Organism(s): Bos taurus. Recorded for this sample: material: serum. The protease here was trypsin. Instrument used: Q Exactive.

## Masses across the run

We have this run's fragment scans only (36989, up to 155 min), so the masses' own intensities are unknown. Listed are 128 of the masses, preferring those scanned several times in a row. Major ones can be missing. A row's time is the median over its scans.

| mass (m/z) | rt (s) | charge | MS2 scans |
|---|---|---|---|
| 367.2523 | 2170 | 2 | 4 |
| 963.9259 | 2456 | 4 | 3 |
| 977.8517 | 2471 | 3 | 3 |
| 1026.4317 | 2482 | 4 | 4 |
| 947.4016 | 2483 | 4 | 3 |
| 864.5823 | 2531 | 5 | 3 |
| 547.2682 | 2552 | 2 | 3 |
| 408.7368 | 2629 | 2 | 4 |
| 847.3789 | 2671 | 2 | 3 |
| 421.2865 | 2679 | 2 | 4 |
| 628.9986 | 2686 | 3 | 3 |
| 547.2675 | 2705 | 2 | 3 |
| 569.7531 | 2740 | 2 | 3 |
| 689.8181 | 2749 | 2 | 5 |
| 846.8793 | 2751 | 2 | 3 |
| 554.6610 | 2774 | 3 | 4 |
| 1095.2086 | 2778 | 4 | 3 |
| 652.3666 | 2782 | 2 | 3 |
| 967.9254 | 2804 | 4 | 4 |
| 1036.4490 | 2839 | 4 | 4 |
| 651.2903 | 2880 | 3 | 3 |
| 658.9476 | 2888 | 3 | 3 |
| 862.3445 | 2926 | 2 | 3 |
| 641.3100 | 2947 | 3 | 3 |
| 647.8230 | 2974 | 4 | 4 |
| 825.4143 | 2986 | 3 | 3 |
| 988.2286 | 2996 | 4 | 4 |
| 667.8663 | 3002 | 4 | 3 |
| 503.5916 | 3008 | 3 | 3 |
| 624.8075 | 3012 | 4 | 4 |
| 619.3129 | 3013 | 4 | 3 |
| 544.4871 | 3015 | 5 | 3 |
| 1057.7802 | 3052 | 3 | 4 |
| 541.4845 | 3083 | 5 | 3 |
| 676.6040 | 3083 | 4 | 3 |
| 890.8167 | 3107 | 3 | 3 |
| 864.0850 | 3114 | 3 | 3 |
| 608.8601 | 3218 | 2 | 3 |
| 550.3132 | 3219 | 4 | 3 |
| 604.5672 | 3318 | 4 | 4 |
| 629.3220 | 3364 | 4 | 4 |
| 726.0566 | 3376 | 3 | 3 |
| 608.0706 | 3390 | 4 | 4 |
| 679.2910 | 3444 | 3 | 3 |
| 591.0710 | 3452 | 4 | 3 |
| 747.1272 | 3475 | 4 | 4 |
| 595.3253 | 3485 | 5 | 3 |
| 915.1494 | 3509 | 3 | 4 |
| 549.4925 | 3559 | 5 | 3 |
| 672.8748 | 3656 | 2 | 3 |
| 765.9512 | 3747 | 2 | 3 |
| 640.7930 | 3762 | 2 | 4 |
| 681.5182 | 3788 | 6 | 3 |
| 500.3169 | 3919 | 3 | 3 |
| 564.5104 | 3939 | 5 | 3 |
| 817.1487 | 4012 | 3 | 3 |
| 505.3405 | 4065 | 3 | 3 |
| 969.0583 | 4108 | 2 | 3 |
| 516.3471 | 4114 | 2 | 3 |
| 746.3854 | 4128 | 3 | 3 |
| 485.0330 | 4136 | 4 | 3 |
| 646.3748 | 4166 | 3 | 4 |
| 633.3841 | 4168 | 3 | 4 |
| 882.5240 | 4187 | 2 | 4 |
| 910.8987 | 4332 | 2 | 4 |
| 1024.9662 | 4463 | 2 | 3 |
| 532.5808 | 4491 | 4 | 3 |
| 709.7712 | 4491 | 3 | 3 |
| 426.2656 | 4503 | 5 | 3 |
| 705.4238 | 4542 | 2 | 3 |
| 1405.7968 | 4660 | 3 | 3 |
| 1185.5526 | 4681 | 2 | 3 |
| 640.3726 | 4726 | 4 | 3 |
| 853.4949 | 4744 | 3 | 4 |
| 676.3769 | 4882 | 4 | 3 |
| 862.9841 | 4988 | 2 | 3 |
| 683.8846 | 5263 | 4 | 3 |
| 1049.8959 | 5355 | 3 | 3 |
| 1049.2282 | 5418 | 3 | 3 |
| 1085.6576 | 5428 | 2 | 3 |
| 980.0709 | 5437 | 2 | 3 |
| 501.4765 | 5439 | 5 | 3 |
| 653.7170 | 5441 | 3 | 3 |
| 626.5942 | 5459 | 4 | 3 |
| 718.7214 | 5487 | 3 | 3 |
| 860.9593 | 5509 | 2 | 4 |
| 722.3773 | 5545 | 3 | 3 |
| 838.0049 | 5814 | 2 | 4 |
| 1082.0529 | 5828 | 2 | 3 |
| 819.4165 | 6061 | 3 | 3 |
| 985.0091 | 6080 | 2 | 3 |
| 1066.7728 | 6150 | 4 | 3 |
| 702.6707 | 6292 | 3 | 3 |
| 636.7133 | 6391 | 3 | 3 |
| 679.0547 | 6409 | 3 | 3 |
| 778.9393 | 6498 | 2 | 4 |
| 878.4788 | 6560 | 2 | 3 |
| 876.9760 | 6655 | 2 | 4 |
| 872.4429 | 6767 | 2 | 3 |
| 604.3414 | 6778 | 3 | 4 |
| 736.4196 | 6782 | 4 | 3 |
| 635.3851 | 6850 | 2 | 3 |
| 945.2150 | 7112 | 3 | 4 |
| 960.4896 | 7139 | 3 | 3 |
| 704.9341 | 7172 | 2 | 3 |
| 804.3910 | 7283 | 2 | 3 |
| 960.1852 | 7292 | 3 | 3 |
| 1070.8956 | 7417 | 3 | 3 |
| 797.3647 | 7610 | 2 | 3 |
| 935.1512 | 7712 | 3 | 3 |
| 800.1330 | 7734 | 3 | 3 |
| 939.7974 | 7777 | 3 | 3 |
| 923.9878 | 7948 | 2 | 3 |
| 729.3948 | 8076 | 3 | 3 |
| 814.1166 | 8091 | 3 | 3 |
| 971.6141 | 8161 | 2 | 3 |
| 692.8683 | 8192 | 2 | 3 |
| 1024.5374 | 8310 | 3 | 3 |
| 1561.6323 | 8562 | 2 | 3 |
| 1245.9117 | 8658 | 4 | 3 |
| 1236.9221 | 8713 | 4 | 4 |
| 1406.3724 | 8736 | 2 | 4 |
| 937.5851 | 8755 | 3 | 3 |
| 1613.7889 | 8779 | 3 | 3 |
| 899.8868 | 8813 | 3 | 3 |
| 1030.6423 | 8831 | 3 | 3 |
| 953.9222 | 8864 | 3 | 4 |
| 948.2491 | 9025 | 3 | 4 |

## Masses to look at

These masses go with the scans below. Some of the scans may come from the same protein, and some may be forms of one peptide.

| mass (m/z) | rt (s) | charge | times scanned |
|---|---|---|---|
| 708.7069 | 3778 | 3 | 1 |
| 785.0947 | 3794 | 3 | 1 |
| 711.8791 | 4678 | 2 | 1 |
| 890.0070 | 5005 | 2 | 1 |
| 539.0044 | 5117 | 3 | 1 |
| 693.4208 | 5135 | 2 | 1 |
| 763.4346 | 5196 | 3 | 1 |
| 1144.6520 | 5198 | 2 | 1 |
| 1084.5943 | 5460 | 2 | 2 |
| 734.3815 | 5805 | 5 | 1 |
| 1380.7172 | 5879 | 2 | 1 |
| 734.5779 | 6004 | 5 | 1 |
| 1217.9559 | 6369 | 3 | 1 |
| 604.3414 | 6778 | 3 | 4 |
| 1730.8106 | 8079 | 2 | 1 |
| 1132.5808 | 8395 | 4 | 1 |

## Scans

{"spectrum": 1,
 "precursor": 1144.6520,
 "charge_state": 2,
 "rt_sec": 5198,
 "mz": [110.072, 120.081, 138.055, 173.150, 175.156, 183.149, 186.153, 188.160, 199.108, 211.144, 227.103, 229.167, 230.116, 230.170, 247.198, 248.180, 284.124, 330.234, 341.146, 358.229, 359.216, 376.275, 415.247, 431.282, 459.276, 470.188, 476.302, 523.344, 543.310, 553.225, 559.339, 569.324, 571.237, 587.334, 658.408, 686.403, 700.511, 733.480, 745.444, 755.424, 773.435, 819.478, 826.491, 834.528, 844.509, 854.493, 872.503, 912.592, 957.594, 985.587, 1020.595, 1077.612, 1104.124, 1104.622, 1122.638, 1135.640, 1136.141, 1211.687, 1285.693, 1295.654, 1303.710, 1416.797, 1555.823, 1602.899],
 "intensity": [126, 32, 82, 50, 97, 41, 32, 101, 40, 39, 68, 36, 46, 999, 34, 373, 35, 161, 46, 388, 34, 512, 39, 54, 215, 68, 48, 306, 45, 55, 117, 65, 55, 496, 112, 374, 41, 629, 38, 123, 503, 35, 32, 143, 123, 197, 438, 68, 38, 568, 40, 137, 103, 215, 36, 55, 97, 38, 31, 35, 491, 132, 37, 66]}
Call: (tmt)-QTQVSVLPEGGETPLFK(tmt)
Posterior probability: 0.99
Peak assignments: 230.170 = cleaved tag; 733.480 = y4; 985.587 = b7; 376.275 = y1; 773.435 = b5; 587.334 = b3; 1303.710 = y10; 872.503 = b6; 358.229 = b1; 686.403 = b4; 523.344 = y2; 459.276 = b2; 854.493 = b6-18; 330.234 = a1; 834.528 = y5; 1077.612 = y8; 1416.797 = y11; 844.509 = a6; 755.424 = b5-18; 559.339 = a3; 658.408 = a4; 1136.141 = precursor-17(2+); 227.103 = internal PE; 470.188 = internal PEGGE; 1602.899 = y13; 569.324 = b3-18; 571.237 = internal PEGGET; 1135.640 = precursor-18(2+); 431.282 = a2; 341.146 = internal PEGG; 183.149 = internal LP-28; 1020.595 = y7; 199.108 = internal TP; 211.144 = internal LP; 1211.687 = b9; 745.444 = a5; 957.594 = a7; 1555.823 = b13; 284.124 = internal PEG; 120.081 = F immonium; 1285.693 = y10-18

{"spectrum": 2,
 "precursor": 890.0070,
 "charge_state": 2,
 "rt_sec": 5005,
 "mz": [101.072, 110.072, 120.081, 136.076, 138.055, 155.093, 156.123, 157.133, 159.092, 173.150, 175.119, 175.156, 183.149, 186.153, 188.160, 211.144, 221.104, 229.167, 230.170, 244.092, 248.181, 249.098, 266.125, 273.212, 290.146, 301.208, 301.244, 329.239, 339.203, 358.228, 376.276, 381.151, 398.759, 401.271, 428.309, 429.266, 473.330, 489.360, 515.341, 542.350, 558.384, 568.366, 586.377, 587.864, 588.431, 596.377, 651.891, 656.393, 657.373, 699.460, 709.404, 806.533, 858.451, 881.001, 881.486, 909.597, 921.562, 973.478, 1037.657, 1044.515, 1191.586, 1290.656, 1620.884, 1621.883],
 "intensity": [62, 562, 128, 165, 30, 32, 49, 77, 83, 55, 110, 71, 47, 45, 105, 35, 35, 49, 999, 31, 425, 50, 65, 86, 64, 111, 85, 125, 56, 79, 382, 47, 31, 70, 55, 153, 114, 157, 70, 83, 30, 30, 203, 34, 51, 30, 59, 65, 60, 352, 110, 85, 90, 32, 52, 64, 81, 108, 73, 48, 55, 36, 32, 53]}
Call: (tmt)-AGALNSN(deam)DAFVLK(tmt)
Posterior probability: 0.75
Alternatives: (tmt)-AGALN(deam)SNDAFVLK(tmt), probability 0.25
The fragments leave the site open.
Peak assignments (top candidate): 230.170 = cleaved tag; 376.276 = y1; 489.360 = y2; 429.266 = b3; 120.081 = F immonium; 301.208 = b1; 973.478 = b8; 858.451 = b7; 273.212 = a1; 806.533 = y5; 542.350 = b4; 921.562 = y6; 358.228 = b2; 401.271 = a3; 656.393 = b5; 1191.586 = b10; 881.486 = precursor-17(2+); 588.431 = y3; 1044.515 = b9; 1290.656 = b11; 881.001 = precursor-18(2+)

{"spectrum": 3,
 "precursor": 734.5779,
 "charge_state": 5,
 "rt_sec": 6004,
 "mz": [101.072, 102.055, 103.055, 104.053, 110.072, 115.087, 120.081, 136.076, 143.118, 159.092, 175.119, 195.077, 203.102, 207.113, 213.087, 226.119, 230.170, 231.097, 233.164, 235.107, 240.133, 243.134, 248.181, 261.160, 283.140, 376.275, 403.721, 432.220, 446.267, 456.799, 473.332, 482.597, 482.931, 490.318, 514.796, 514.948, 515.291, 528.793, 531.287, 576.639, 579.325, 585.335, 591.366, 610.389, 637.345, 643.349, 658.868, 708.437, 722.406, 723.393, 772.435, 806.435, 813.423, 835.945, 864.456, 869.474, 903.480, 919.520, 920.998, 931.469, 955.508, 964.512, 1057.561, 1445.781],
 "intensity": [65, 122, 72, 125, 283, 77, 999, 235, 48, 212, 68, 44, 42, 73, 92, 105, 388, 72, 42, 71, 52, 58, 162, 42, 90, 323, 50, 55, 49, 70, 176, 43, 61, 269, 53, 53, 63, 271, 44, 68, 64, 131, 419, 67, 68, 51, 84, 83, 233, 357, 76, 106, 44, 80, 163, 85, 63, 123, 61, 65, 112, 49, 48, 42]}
Call: (tmt)-HLQM(ox)DIHIFEPQGISFLETESTFMTNK(tmt) picked at isotope +1
Posterior probability: 0.50
Peak assignments: 120.081 = F immonium; 591.366 = y3; 230.170 = cleaved tag; 376.275 = y1; 110.072 = H immonium; 490.318 = y2; 722.406 = y4; 104.053 = M immonium; 919.520 = b6-64; 102.055 = E immonium; 806.435 = b5-64; 283.140 = internal PQG; 869.474 = y5; 101.072 = Q immonium; 1057.561 = y7; 1445.781 = b10-64

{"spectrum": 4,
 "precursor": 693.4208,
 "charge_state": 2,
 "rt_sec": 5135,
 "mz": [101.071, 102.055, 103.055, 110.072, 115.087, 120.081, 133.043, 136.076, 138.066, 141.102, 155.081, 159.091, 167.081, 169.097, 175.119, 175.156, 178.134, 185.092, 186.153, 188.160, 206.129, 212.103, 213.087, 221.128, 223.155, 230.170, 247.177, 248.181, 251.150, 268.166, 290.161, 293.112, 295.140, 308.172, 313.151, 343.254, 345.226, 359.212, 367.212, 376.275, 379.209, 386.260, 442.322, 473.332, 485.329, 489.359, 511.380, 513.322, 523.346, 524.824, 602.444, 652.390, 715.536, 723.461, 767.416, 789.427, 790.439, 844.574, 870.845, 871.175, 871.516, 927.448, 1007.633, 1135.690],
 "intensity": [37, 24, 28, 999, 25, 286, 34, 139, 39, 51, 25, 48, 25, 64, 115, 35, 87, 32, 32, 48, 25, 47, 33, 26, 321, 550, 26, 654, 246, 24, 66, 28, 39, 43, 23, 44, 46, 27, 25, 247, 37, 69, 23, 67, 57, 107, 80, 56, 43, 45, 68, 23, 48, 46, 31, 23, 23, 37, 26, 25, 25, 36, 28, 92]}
Call: HLGAYELLLK(tmt)
Posterior probability: 0.99
Peak assignments: 110.072 = H immonium; 230.170 = cleaved tag; 223.155 = a2; 376.275 = y1; 251.150 = b2; 136.076 = Y immonium; 489.359 = y2; 1135.690 = y8; 602.444 = y3; 290.161 = b3-18; 308.172 = b3; 379.209 = b4; 844.574 = y5; 1007.633 = y6; 293.112 = internal YE; 102.055 = E immonium

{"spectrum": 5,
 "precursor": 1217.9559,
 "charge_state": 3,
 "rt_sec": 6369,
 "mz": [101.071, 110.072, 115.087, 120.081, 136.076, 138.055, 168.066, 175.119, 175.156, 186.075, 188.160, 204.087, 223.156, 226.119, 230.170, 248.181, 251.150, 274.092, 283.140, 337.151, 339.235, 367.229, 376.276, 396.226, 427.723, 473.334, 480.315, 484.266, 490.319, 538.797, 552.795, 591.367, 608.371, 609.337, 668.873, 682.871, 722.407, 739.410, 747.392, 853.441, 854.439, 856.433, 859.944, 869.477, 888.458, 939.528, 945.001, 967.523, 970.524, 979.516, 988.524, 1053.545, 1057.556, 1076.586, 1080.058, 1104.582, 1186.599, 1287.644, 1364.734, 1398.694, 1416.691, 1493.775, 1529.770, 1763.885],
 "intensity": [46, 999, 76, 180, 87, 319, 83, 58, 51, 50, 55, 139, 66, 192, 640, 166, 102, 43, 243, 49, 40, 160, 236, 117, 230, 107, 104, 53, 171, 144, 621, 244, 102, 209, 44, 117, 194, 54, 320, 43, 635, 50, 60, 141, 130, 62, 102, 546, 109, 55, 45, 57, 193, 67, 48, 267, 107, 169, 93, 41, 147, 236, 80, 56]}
Call: (tmt)-HLQMDIHIFEPQGISFLETESTFMTNK(tmt)
Posterior probability: 0.99
Peak assignments: 110.072 = H immonium; 230.170 = cleaved tag; 854.439 = b5; 552.795 = b7(2+); 967.523 = b6; 747.392 = b10(2+); 1104.582 = b7; 591.367 = y3; 283.140 = internal PQG; 376.276 = y1; 1493.775 = b10; 427.723 = b5(2+); 609.337 = b8(2+); 722.407 = y4; 1057.556 = y7; 226.119 = internal PQ; 120.081 = F immonium; 490.319 = y2; 1287.644 = y9; 367.229 = b1; 1416.691 = y10; 869.477 = y5; 888.458 = b13(2+); 682.871 = b9(2+); 396.226 = internal PQGI; 970.524 = y6; 1186.599 = y8; 480.315 = b2; 251.150 = internal IH; 608.371 = b3; 945.001 = b14(2+); 1364.734 = b9; 1529.770 = y11; 1076.586 = a7; 223.156 = internal IH-28; 939.528 = a6; 859.944 = b12(2+); 1053.545 = b16-17(2+); 1763.885 = y13; 979.516 = b15-18(2+); 739.410 = b4; 484.266 = b6(2+); 1080.058 = y17(2+); 101.071 = Q immonium; 988.524 = b15(2+); 339.235 = a1

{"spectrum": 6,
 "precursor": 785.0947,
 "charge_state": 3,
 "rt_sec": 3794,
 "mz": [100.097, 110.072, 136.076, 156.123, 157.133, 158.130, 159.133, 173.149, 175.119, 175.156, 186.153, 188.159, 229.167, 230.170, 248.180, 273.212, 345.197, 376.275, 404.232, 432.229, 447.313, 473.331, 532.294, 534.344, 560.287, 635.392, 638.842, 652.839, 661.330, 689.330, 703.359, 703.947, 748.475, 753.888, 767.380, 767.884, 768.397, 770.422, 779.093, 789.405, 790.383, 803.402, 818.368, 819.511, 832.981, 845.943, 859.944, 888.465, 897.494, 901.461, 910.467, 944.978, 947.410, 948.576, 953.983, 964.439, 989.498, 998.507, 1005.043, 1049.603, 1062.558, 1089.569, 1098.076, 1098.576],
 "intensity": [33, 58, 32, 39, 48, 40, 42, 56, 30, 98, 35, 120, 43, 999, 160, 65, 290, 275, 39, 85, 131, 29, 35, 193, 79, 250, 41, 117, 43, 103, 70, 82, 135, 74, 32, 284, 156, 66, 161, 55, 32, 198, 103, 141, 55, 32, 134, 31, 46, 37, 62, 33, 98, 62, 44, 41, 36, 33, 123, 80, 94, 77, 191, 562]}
Call: (tmt)-DSQEEEK(tmt)TEALTSAK(tmt)
Posterior probability: 0.99
Peak assignments: 230.170 = cleaved tag; 345.197 = b1; 767.884 = b9(2+); 376.275 = y1; 635.392 = y4; 803.402 = b10(2+); 534.344 = y3; 779.093 = precursor-18(3+); 819.511 = y6; 748.475 = y5; 859.944 = b11(2+); 447.313 = y2; 1005.043 = y14(2+); 652.839 = b7(2+); 689.330 = b4; 818.368 = b5; 947.410 = b6; 432.229 = b2; 1049.603 = y8; 560.287 = b3; 703.359 = b8(2+); 910.467 = b12(2+); 832.981 = y11(2+); 897.494 = y12(2+); 953.983 = b13(2+); 661.330 = a4; 404.232 = a2; 901.461 = b12-18(2+); 989.498 = b14(2+); 532.294 = a3; 944.978 = b13-18(2+)

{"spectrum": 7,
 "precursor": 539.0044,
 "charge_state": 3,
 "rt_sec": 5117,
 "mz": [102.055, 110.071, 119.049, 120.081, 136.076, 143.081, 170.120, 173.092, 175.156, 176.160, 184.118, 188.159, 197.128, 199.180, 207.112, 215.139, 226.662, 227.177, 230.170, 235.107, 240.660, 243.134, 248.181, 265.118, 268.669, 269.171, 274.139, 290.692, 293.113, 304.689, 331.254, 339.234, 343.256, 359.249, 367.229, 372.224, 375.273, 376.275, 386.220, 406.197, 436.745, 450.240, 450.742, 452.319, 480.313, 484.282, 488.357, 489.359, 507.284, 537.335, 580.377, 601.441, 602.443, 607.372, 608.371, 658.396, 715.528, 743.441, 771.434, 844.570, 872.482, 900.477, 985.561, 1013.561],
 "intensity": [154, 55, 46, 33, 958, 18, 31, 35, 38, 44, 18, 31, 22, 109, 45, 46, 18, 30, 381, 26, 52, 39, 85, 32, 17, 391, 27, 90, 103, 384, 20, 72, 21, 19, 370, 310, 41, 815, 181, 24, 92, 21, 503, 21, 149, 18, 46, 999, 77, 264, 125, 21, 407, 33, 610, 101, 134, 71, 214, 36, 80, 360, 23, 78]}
Compared with scan 4, the neutral mass is about 229.16 Da heavier. The peaks in common include scan 4's y1, y2, y3 and y5. Moved by the same mass: that scan's b2 to 480.313, b3 to 537.335, b4 to 608.371.
Call: (tmt)-HLGAYELLLK(tmt)
Posterior probability: 0.99
Peak assignments: 489.359 = y2; 136.076 = Y immonium; 376.275 = y1; 608.371 = b4; 450.742 = b6(2+); 602.443 = y3; 269.171 = b3(2+); 304.689 = b4(2+); 230.170 = cleaved tag; 367.229 = b1; 900.477 = b6; 537.335 = b3; 771.434 = b5; 386.220 = b5(2+); 102.055 = E immonium; 480.313 = b2; 715.528 = y4; 580.377 = a4; 199.180 = internal LL-28; 293.113 = internal YE; 872.482 = a6; 1013.561 = b7; 507.284 = b7(2+); 339.234 = a1; 743.441 = a5; 110.071 = H immonium; 240.660 = b2(2+); 215.139 = internal EL-28; 207.112 = internal AY-28; 243.134 = internal EL; 844.570 = y5; 265.118 = internal YE-28; 227.177 = internal LL; 235.107 = internal AY; 406.197 = internal YEL; 985.561 = a7; 452.319 = a2; 359.249 = y1-17; 184.118 = b1(2+)

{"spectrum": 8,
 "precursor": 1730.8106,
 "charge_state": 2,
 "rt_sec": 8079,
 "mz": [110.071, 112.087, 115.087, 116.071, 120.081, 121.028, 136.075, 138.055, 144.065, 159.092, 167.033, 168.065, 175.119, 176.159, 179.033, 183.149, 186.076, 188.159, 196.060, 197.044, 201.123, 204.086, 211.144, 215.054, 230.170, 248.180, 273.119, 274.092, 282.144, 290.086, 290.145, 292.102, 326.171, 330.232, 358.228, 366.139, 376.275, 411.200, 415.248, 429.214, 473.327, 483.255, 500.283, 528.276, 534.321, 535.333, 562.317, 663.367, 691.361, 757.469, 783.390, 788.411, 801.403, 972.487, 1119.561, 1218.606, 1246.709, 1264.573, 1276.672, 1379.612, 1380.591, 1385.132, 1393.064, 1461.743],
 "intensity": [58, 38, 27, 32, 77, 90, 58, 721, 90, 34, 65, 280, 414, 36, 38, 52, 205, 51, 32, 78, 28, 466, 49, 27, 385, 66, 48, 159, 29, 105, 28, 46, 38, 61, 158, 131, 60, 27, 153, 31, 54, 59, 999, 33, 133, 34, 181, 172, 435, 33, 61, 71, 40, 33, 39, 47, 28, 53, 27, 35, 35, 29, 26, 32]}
Call: (tmt)-QGFEPPSFVGWFLGWDDNYWSVDPLDR picked at isotope +2
Posterior probability: 0.45
Alternatives: (tmt)-QGFEPPSFVGWFLGWDDN(deam)YWSVDPLDR picked at isotope +1, probability 0.45
A deamidated peptide is hard to tell from a heavier isotope of the unmodified one.
Peak assignments (top candidate): 500.283 = y4; 691.361 = b4; 175.119 = y1; 230.170 = cleaved tag; 562.317 = b3; 663.367 = a4; 358.228 = b1; 415.248 = b2; 534.321 = a3; 120.081 = F immonium; 788.411 = b5; 330.232 = a1; 783.390 = y7-18; 483.255 = y4-17; 136.075 = Y immonium; 1264.573 = y10; 183.149 = internal PL-28; 211.144 = internal PL; 273.119 = y2-17; 801.403 = y7; 1119.561 = b8; 326.171 = internal DPL; 112.087 = R-17 immonium; 1379.612 = y11; 159.092 = W immonium; 972.487 = b7; 528.276 = internal PPSFV; 1461.743 = b11; 429.214 = internal PPSF; 282.144 = internal PPS; 290.145 = y2

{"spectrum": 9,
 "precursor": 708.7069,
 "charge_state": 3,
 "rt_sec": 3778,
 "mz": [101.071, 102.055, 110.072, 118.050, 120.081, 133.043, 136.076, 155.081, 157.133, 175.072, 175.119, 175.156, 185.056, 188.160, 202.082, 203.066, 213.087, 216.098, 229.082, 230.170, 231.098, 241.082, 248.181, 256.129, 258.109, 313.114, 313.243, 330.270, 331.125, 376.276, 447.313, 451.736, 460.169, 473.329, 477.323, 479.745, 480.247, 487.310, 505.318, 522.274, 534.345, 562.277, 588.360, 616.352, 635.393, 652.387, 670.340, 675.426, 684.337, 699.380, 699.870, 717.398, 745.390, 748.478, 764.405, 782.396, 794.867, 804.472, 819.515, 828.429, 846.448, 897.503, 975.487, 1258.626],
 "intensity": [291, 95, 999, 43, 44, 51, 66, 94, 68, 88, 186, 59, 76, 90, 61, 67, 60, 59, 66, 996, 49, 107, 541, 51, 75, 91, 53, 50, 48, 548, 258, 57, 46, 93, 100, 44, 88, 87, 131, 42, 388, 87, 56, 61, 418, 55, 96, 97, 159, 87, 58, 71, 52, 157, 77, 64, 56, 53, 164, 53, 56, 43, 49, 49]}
Compared with scan 6, this peptide measures about 229.16 Da lighter. Shared peaks include that scan's y1, y2, y3, y4, y5, y6 and y12(2+). Moved by the same mass: scan 6's b2 to 203.066, b3 to 331.125, b4 to 460.169.
Call: DSQEEEK(tmt)TEALTSAK(tmt)
Posterior probability: 0.99
Peak assignments: 230.170 = cleaved tag; 376.276 = y1; 635.393 = y4; 534.345 = y3; 101.071 = Q immonium; 447.313 = y2; 819.515 = y6; 748.478 = y5; 102.055 = E immonium; 313.114 = b3-18; 175.072 = a2; 185.056 = b2-18; 717.398 = internal EEK(tmt)T; 203.066 = b2; 616.352 = internal EEK(tmt); 745.390 = internal EEEK(tmt); 331.125 = b3; 460.169 = b4; 897.503 = y12(2+)

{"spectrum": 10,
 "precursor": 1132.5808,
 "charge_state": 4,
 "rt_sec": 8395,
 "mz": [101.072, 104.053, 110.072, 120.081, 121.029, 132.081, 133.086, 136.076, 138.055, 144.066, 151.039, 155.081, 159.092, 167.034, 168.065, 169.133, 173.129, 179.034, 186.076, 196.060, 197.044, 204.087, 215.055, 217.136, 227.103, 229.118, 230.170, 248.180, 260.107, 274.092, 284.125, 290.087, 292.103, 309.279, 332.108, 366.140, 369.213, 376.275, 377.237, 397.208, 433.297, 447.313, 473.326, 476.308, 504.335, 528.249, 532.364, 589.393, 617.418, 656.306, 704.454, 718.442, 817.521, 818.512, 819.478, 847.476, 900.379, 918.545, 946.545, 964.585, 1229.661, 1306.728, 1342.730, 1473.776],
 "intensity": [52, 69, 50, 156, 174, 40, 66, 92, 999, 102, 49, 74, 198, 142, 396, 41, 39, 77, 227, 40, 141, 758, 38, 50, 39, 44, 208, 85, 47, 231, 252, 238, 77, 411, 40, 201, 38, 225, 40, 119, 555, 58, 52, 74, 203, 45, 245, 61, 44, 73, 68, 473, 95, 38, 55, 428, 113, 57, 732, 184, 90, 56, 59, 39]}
Call: (tmt)-FVIEEVPGELMQEDLATDDVMLLDTWDQVFVWVGK(tmt) picked at isotope +2
Posterior probability: 0.85
Peak assignments: 946.545 = b6; 433.297 = y2; 718.442 = b4; 847.476 = b5; 284.125 = internal PGE; 532.364 = y3; 376.275 = y1; 230.170 = cleaved tag; 159.092 = W immonium; 964.585 = y6; 120.081 = F immonium; 397.208 = internal PGEL; 817.521 = y5; 1229.661 = b9; 476.308 = b2; 656.306 = internal PGELMQ; 104.053 = M immonium; 589.393 = b3; 1342.730 = b10; 918.545 = a6; 1306.728 = y9; 819.478 = a5; 101.072 = Q immonium; 528.249 = internal PGELM; 332.108 = internal TDD; 377.237 = b1; 1473.776 = b11

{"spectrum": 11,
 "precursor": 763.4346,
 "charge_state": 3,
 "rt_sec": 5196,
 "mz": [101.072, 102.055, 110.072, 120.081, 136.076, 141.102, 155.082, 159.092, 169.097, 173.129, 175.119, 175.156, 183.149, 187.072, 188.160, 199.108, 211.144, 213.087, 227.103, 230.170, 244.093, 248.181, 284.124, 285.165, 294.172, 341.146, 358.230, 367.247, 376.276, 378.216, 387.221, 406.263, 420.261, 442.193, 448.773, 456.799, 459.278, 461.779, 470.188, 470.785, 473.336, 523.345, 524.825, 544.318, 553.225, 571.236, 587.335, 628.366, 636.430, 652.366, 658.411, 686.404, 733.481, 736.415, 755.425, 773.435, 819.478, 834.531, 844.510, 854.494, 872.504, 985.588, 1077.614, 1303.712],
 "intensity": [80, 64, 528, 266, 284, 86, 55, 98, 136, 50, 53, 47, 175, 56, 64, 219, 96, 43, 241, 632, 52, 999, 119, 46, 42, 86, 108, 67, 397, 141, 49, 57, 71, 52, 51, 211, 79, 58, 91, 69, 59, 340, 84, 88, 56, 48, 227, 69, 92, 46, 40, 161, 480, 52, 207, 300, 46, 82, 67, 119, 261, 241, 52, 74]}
Same neutral mass as scan 1, at another charge and at about the same time. The peaks in common include scan 1's b6, b7, y1, y2, y4, y5, y8 and y10.
Call: (tmt)-QTQVSVLPEGGETPLFK(tmt)
Posterior probability: 0.99
Peak assignments: 230.170 = cleaved tag; 733.481 = y4; 376.276 = y1; 523.345 = y2; 773.435 = b5; 120.081 = F immonium; 872.504 = b6; 985.588 = b7; 587.335 = b3; 755.425 = b5-18; 686.404 = b4; 854.494 = b6-18; 284.124 = internal PEG; 358.230 = b1; 636.430 = y3; 470.188 = internal PEGGE; 341.146 = internal PEGG; 834.531 = y5; 101.072 = Q immonium; 459.278 = b2; 1303.712 = y10; 844.510 = a6; 367.247 = y4(2+); 102.055 = E immonium; 244.093 = internal EGG; 1077.614 = y8; 571.236 = internal PEGGET; 658.411 = a4

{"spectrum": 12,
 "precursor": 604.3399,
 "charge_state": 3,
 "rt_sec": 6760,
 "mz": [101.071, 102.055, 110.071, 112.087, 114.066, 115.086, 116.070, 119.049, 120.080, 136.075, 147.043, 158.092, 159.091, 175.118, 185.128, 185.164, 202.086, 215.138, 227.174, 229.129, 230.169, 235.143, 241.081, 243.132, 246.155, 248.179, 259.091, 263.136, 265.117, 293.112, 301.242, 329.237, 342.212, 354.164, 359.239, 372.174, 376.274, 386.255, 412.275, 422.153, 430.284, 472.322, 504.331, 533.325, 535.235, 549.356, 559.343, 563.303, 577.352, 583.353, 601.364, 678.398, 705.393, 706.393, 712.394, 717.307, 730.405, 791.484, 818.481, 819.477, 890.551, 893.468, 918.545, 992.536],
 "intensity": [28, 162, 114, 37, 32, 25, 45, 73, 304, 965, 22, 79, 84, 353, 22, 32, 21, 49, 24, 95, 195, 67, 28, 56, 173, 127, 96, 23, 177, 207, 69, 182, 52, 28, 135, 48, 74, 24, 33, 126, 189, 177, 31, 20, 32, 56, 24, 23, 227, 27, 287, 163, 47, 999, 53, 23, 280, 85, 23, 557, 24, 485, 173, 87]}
Call: (tmt)-VTFELVYEELLAR
Posterior probability: 0.90
Peak assignments: 706.393 = b4; 136.075 = Y immonium; 819.477 = b5; 893.468 = y7; 175.118 = y1; 120.080 = F immonium; 601.364 = y5; 730.405 = y6; 577.352 = b3; 293.112 = internal YE; 230.169 = cleaved tag; 430.284 = b2; 329.237 = b1; 265.117 = internal YE-28; 472.322 = y4; 918.545 = b6; 246.155 = y2; 678.398 = a4; 102.055 = E immonium; 359.239 = y3; 422.153 = internal YEE; 259.091 = internal EE; 229.129 = y2-17; 992.536 = y8; 791.484 = a5; 158.092 = y1-17; 301.242 = a1; 235.143 = internal VY-28; 243.132 = internal EL; 549.356 = a3; 712.394 = y6-18; 342.212 = y3-17; 215.138 = internal EL-28; 372.174 = internal EEL; 112.087 = R-17 immonium; 412.275 = b2-18; 535.235 = internal YEEL; 354.164 = internal EEL-18; 241.081 = internal EE-18; 583.353 = y5-18; 559.343 = b3-18; 890.551 = a6; 227.174 = internal LL; 263.136 = internal VY; 185.128 = internal LA

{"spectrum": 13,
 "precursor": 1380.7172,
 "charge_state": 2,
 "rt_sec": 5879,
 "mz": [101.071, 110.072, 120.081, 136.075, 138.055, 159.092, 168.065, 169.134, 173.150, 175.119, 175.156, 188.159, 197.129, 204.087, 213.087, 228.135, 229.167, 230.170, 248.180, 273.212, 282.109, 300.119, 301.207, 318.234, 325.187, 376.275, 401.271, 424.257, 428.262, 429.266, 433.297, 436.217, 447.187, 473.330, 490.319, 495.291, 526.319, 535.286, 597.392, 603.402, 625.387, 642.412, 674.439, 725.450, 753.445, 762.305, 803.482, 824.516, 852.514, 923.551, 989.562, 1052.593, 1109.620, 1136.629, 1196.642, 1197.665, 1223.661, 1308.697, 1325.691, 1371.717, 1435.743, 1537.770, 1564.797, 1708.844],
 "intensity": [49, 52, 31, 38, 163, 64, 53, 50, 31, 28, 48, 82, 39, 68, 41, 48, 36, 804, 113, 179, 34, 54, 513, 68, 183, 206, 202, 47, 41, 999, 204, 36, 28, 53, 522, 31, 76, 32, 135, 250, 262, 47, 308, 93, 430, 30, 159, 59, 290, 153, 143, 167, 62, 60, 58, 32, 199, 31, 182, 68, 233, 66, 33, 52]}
Call: (tmt)-AQPVQVAEGSEPDSFWEALGGK(tmt)
Posterior probability: 0.99
Peak assignments: 429.266 = b2; 230.170 = cleaved tag; 490.319 = y3; 301.207 = b1; 753.445 = b5; 674.439 = y5; 852.514 = b6; 625.387 = b4; 603.402 = y4; 1435.743 = y11; 376.275 = y1; 433.297 = y2; 401.271 = a2; 1223.661 = y9; 325.187 = internal QPV; 1325.691 = b11; 273.212 = a1; 1052.593 = b8; 803.482 = y6; 923.551 = b7; 989.562 = y7; 597.392 = a4; 725.450 = a5; 526.319 = b3; 1371.717 = precursor-18(2+); 1537.770 = b13; 159.092 = W immonium; 1109.620 = b9; 1136.629 = y8; 824.516 = a6; 1196.642 = b10; 300.119 = internal PDS; 1708.844 = y14; 169.134 = internal PV-28; 101.071 = Q immonium; 228.135 = internal VQ; 424.257 = internal PVQV; 213.087 = internal PD; 197.129 = internal PV; 282.109 = internal PDS-18; 1564.797 = y12; 120.081 = F immonium; 495.291 = internal PVQVA; 762.305 = internal PDSFWE; 447.187 = internal PDSF

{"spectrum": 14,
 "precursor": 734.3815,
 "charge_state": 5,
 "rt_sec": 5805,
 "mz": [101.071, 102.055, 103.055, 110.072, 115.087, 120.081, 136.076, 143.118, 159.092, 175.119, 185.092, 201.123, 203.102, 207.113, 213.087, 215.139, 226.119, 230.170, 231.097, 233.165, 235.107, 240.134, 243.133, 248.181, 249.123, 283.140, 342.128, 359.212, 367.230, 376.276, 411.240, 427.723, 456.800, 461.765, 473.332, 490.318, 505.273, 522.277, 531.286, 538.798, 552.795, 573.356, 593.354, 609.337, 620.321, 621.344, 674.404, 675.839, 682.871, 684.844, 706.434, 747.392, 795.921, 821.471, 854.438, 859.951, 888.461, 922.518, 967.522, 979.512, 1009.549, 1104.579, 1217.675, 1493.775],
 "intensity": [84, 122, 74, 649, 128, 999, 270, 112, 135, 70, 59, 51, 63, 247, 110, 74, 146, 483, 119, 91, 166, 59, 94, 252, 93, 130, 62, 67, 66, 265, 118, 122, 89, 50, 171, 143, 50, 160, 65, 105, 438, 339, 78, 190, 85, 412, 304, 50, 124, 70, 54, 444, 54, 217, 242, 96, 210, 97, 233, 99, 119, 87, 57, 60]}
Relative to scan 5, the neutral mass is about 16.03 Da heavier. Recurring here: scan 5's b8(2+), b9(2+), b10, b10(2+), b12(2+), b13(2+), y1 and y2.
Call: (tmt)-HLQMDIHIFEPQGISFLETESTFM(ox)TNK(tmt)
Posterior probability: 0.90
Peak assignments: 120.081 = F immonium; 110.072 = H immonium; 230.170 = cleaved tag; 747.392 = b10(2+); 552.795 = b7(2+); 573.356 = y3-18; 674.404 = y4-64; 376.276 = y1; 207.113 = internal SF-28; 854.438 = b5; 967.522 = b6; 821.471 = y5-64; 888.461 = b13(2+); 609.337 = b8(2+); 235.107 = internal SF; 226.119 = internal PQ; 490.318 = y2; 283.140 = internal PQG; 682.871 = b9(2+); 427.723 = b5(2+); 102.055 = E immonium; 1009.549 = y7-64; 231.097 = internal ET; 213.087 = internal ET-18; 979.512 = b15-18(2+); 922.518 = y6-64; 859.951 = b12(2+); 243.133 = internal LE; 249.123 = internal TF; 1104.579 = b7; 101.071 = Q immonium; 215.139 = internal LE-28; 367.230 = b1; 203.102 = internal ET-28; 1493.775 = b10; 1217.675 = b8; 795.921 = b11(2+); 201.123 = internal IS

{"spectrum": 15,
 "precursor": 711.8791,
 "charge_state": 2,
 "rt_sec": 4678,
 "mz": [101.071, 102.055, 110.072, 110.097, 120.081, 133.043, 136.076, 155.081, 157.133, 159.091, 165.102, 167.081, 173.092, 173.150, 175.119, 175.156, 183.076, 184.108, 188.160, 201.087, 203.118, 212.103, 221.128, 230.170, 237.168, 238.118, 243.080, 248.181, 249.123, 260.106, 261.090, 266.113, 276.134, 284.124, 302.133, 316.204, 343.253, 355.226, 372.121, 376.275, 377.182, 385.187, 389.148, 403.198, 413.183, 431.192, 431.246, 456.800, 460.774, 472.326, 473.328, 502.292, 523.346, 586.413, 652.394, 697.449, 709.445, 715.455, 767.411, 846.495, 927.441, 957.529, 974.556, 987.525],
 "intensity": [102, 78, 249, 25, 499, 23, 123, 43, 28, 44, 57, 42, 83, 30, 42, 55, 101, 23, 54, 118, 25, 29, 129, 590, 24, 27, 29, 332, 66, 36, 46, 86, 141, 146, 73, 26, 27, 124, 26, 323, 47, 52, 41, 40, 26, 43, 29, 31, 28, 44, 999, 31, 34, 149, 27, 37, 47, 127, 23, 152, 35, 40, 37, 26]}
Call: EATFQMELPK(tmt)
Posterior probability: 0.99
Peak assignments: 473.328 = y2; 230.170 = cleaved tag; 120.081 = F immonium; 376.275 = y1; 846.495 = y5; 586.413 = y3; 284.124 = b3-18; 276.134 = internal FQ; 221.128 = internal TF-28; 715.455 = y4; 201.087 = b2; 101.071 = Q immonium; 183.076 = b2-18; 173.092 = a2; 102.055 = a1; 302.133 = b3; 249.123 = internal TF; 377.182 = internal TFQ; 261.090 = internal ME; 431.192 = b4-18; 389.148 = internal QME; 957.529 = y6-17; 697.449 = y4-18; 974.556 = y6; 260.106 = internal QM; 243.080 = internal ME-18

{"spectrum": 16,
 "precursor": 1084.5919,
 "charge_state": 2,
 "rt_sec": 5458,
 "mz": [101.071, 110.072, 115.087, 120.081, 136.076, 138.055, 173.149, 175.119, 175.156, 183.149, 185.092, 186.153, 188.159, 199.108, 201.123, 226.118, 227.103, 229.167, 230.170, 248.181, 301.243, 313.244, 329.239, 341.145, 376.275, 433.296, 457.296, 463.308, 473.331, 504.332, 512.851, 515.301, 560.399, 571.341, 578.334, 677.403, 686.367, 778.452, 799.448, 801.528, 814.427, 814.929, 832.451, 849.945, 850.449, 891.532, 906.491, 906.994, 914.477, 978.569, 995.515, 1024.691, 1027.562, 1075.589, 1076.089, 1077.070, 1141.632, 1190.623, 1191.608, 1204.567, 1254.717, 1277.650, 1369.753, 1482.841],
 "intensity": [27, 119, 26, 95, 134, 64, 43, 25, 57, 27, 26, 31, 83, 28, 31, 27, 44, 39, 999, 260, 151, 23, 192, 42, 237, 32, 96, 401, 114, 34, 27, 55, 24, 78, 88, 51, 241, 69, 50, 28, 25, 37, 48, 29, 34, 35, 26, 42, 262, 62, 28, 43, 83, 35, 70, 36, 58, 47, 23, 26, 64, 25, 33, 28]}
Call: (tmt)-VQNDIDIYSLTVDSK(tmt)
Posterior probability: 0.99
Peak assignments: 230.170 = cleaved tag; 463.308 = y2; 914.477 = b6; 686.367 = b4; 376.275 = y1; 329.239 = b1; 301.243 = a1; 136.076 = Y immonium; 457.296 = b2; 578.334 = y3; 1027.562 = b7; 571.341 = b3; 1076.089 = precursor-17(2+); 778.452 = y5; 1254.717 = y9; 978.569 = y7; 1141.632 = y8; 677.403 = y4; 799.448 = b5; 1190.623 = b8; 1075.589 = precursor-18(2+); 891.532 = y6; 1369.753 = y10; 201.123 = internal SL; 101.071 = Q immonium; 1277.650 = b9

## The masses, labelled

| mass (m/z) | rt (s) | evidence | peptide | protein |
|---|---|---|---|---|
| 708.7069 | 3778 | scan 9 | DSQEEEK(tmt)TEALTSAK(tmt) | GSN |
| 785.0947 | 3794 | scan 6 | (tmt)-DSQEEEK(tmt)TEALTSAK(tmt) | GSN |
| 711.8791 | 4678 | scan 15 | EATFQMELPK(tmt) | ITIH4 |
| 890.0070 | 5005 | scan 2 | (tmt)-AGALNSN(deam)DAFVLK(tmt) (site uncertain) | GSN |
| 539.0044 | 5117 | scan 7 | (tmt)-HLGAYELLLK(tmt) | ITIH4 |
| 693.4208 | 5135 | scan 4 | HLGAYELLLK(tmt) | ITIH4 |
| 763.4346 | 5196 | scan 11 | (tmt)-QTQVSVLPEGGETPLFK(tmt) | GSN |
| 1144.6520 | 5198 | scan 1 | (tmt)-QTQVSVLPEGGETPLFK(tmt) | GSN |
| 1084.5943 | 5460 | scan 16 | (tmt)-VQNDIDIYSLTVDSK(tmt) | ITIH4 |
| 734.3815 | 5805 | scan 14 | (tmt)-HLQMDIHIFEPQGISFLETESTFM(ox)TNK(tmt) | ITIH4 |
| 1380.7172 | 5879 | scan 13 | (tmt)-AQPVQVAEGSEPDSFWEALGGK(tmt) | GSN |
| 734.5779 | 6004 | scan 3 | (tmt)-HLQM(ox)DIHIFEPQGISFLETESTFMTNK(tmt) picked at isotope +1 (only a guess) | ITIH4, if the peptide is right |
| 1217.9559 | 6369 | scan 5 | (tmt)-HLQMDIHIFEPQGISFLETESTFMTNK(tmt) | ITIH4 |
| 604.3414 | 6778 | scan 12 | (tmt)-VTFELVYEELLAR | ITIH4 |
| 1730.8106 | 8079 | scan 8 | (tmt)-QGFEPPSFVGWFLGWDDNYWSVDPLDR picked at isotope +2 (uncertain) | GSN |
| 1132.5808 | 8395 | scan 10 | (tmt)-FVIEEVPGELMQEDLATDDVMLLDTWDQVFVWVGK(tmt) picked at isotope +2 | GSN |

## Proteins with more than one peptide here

- Scans 1, 2, 6, 8, 9, 10, 11 and 13: 6 peptides of Gelsolin (GSN, Q3SX14). These scans cover residues 323-339, 534-546, 576-597, 628-677 and 698-724 of its 731 residues.
- Scans 4, 5, 7, 12, 14, 15 and 16: 5 peptides of Inter-alpha-trypsin inhibitor heavy chain H4 (ITIH4, Q3T052). These scans cover residues 30-44, 67-76, 141-163 and 172-198 of its 916 residues. Scan 3 may belong here too.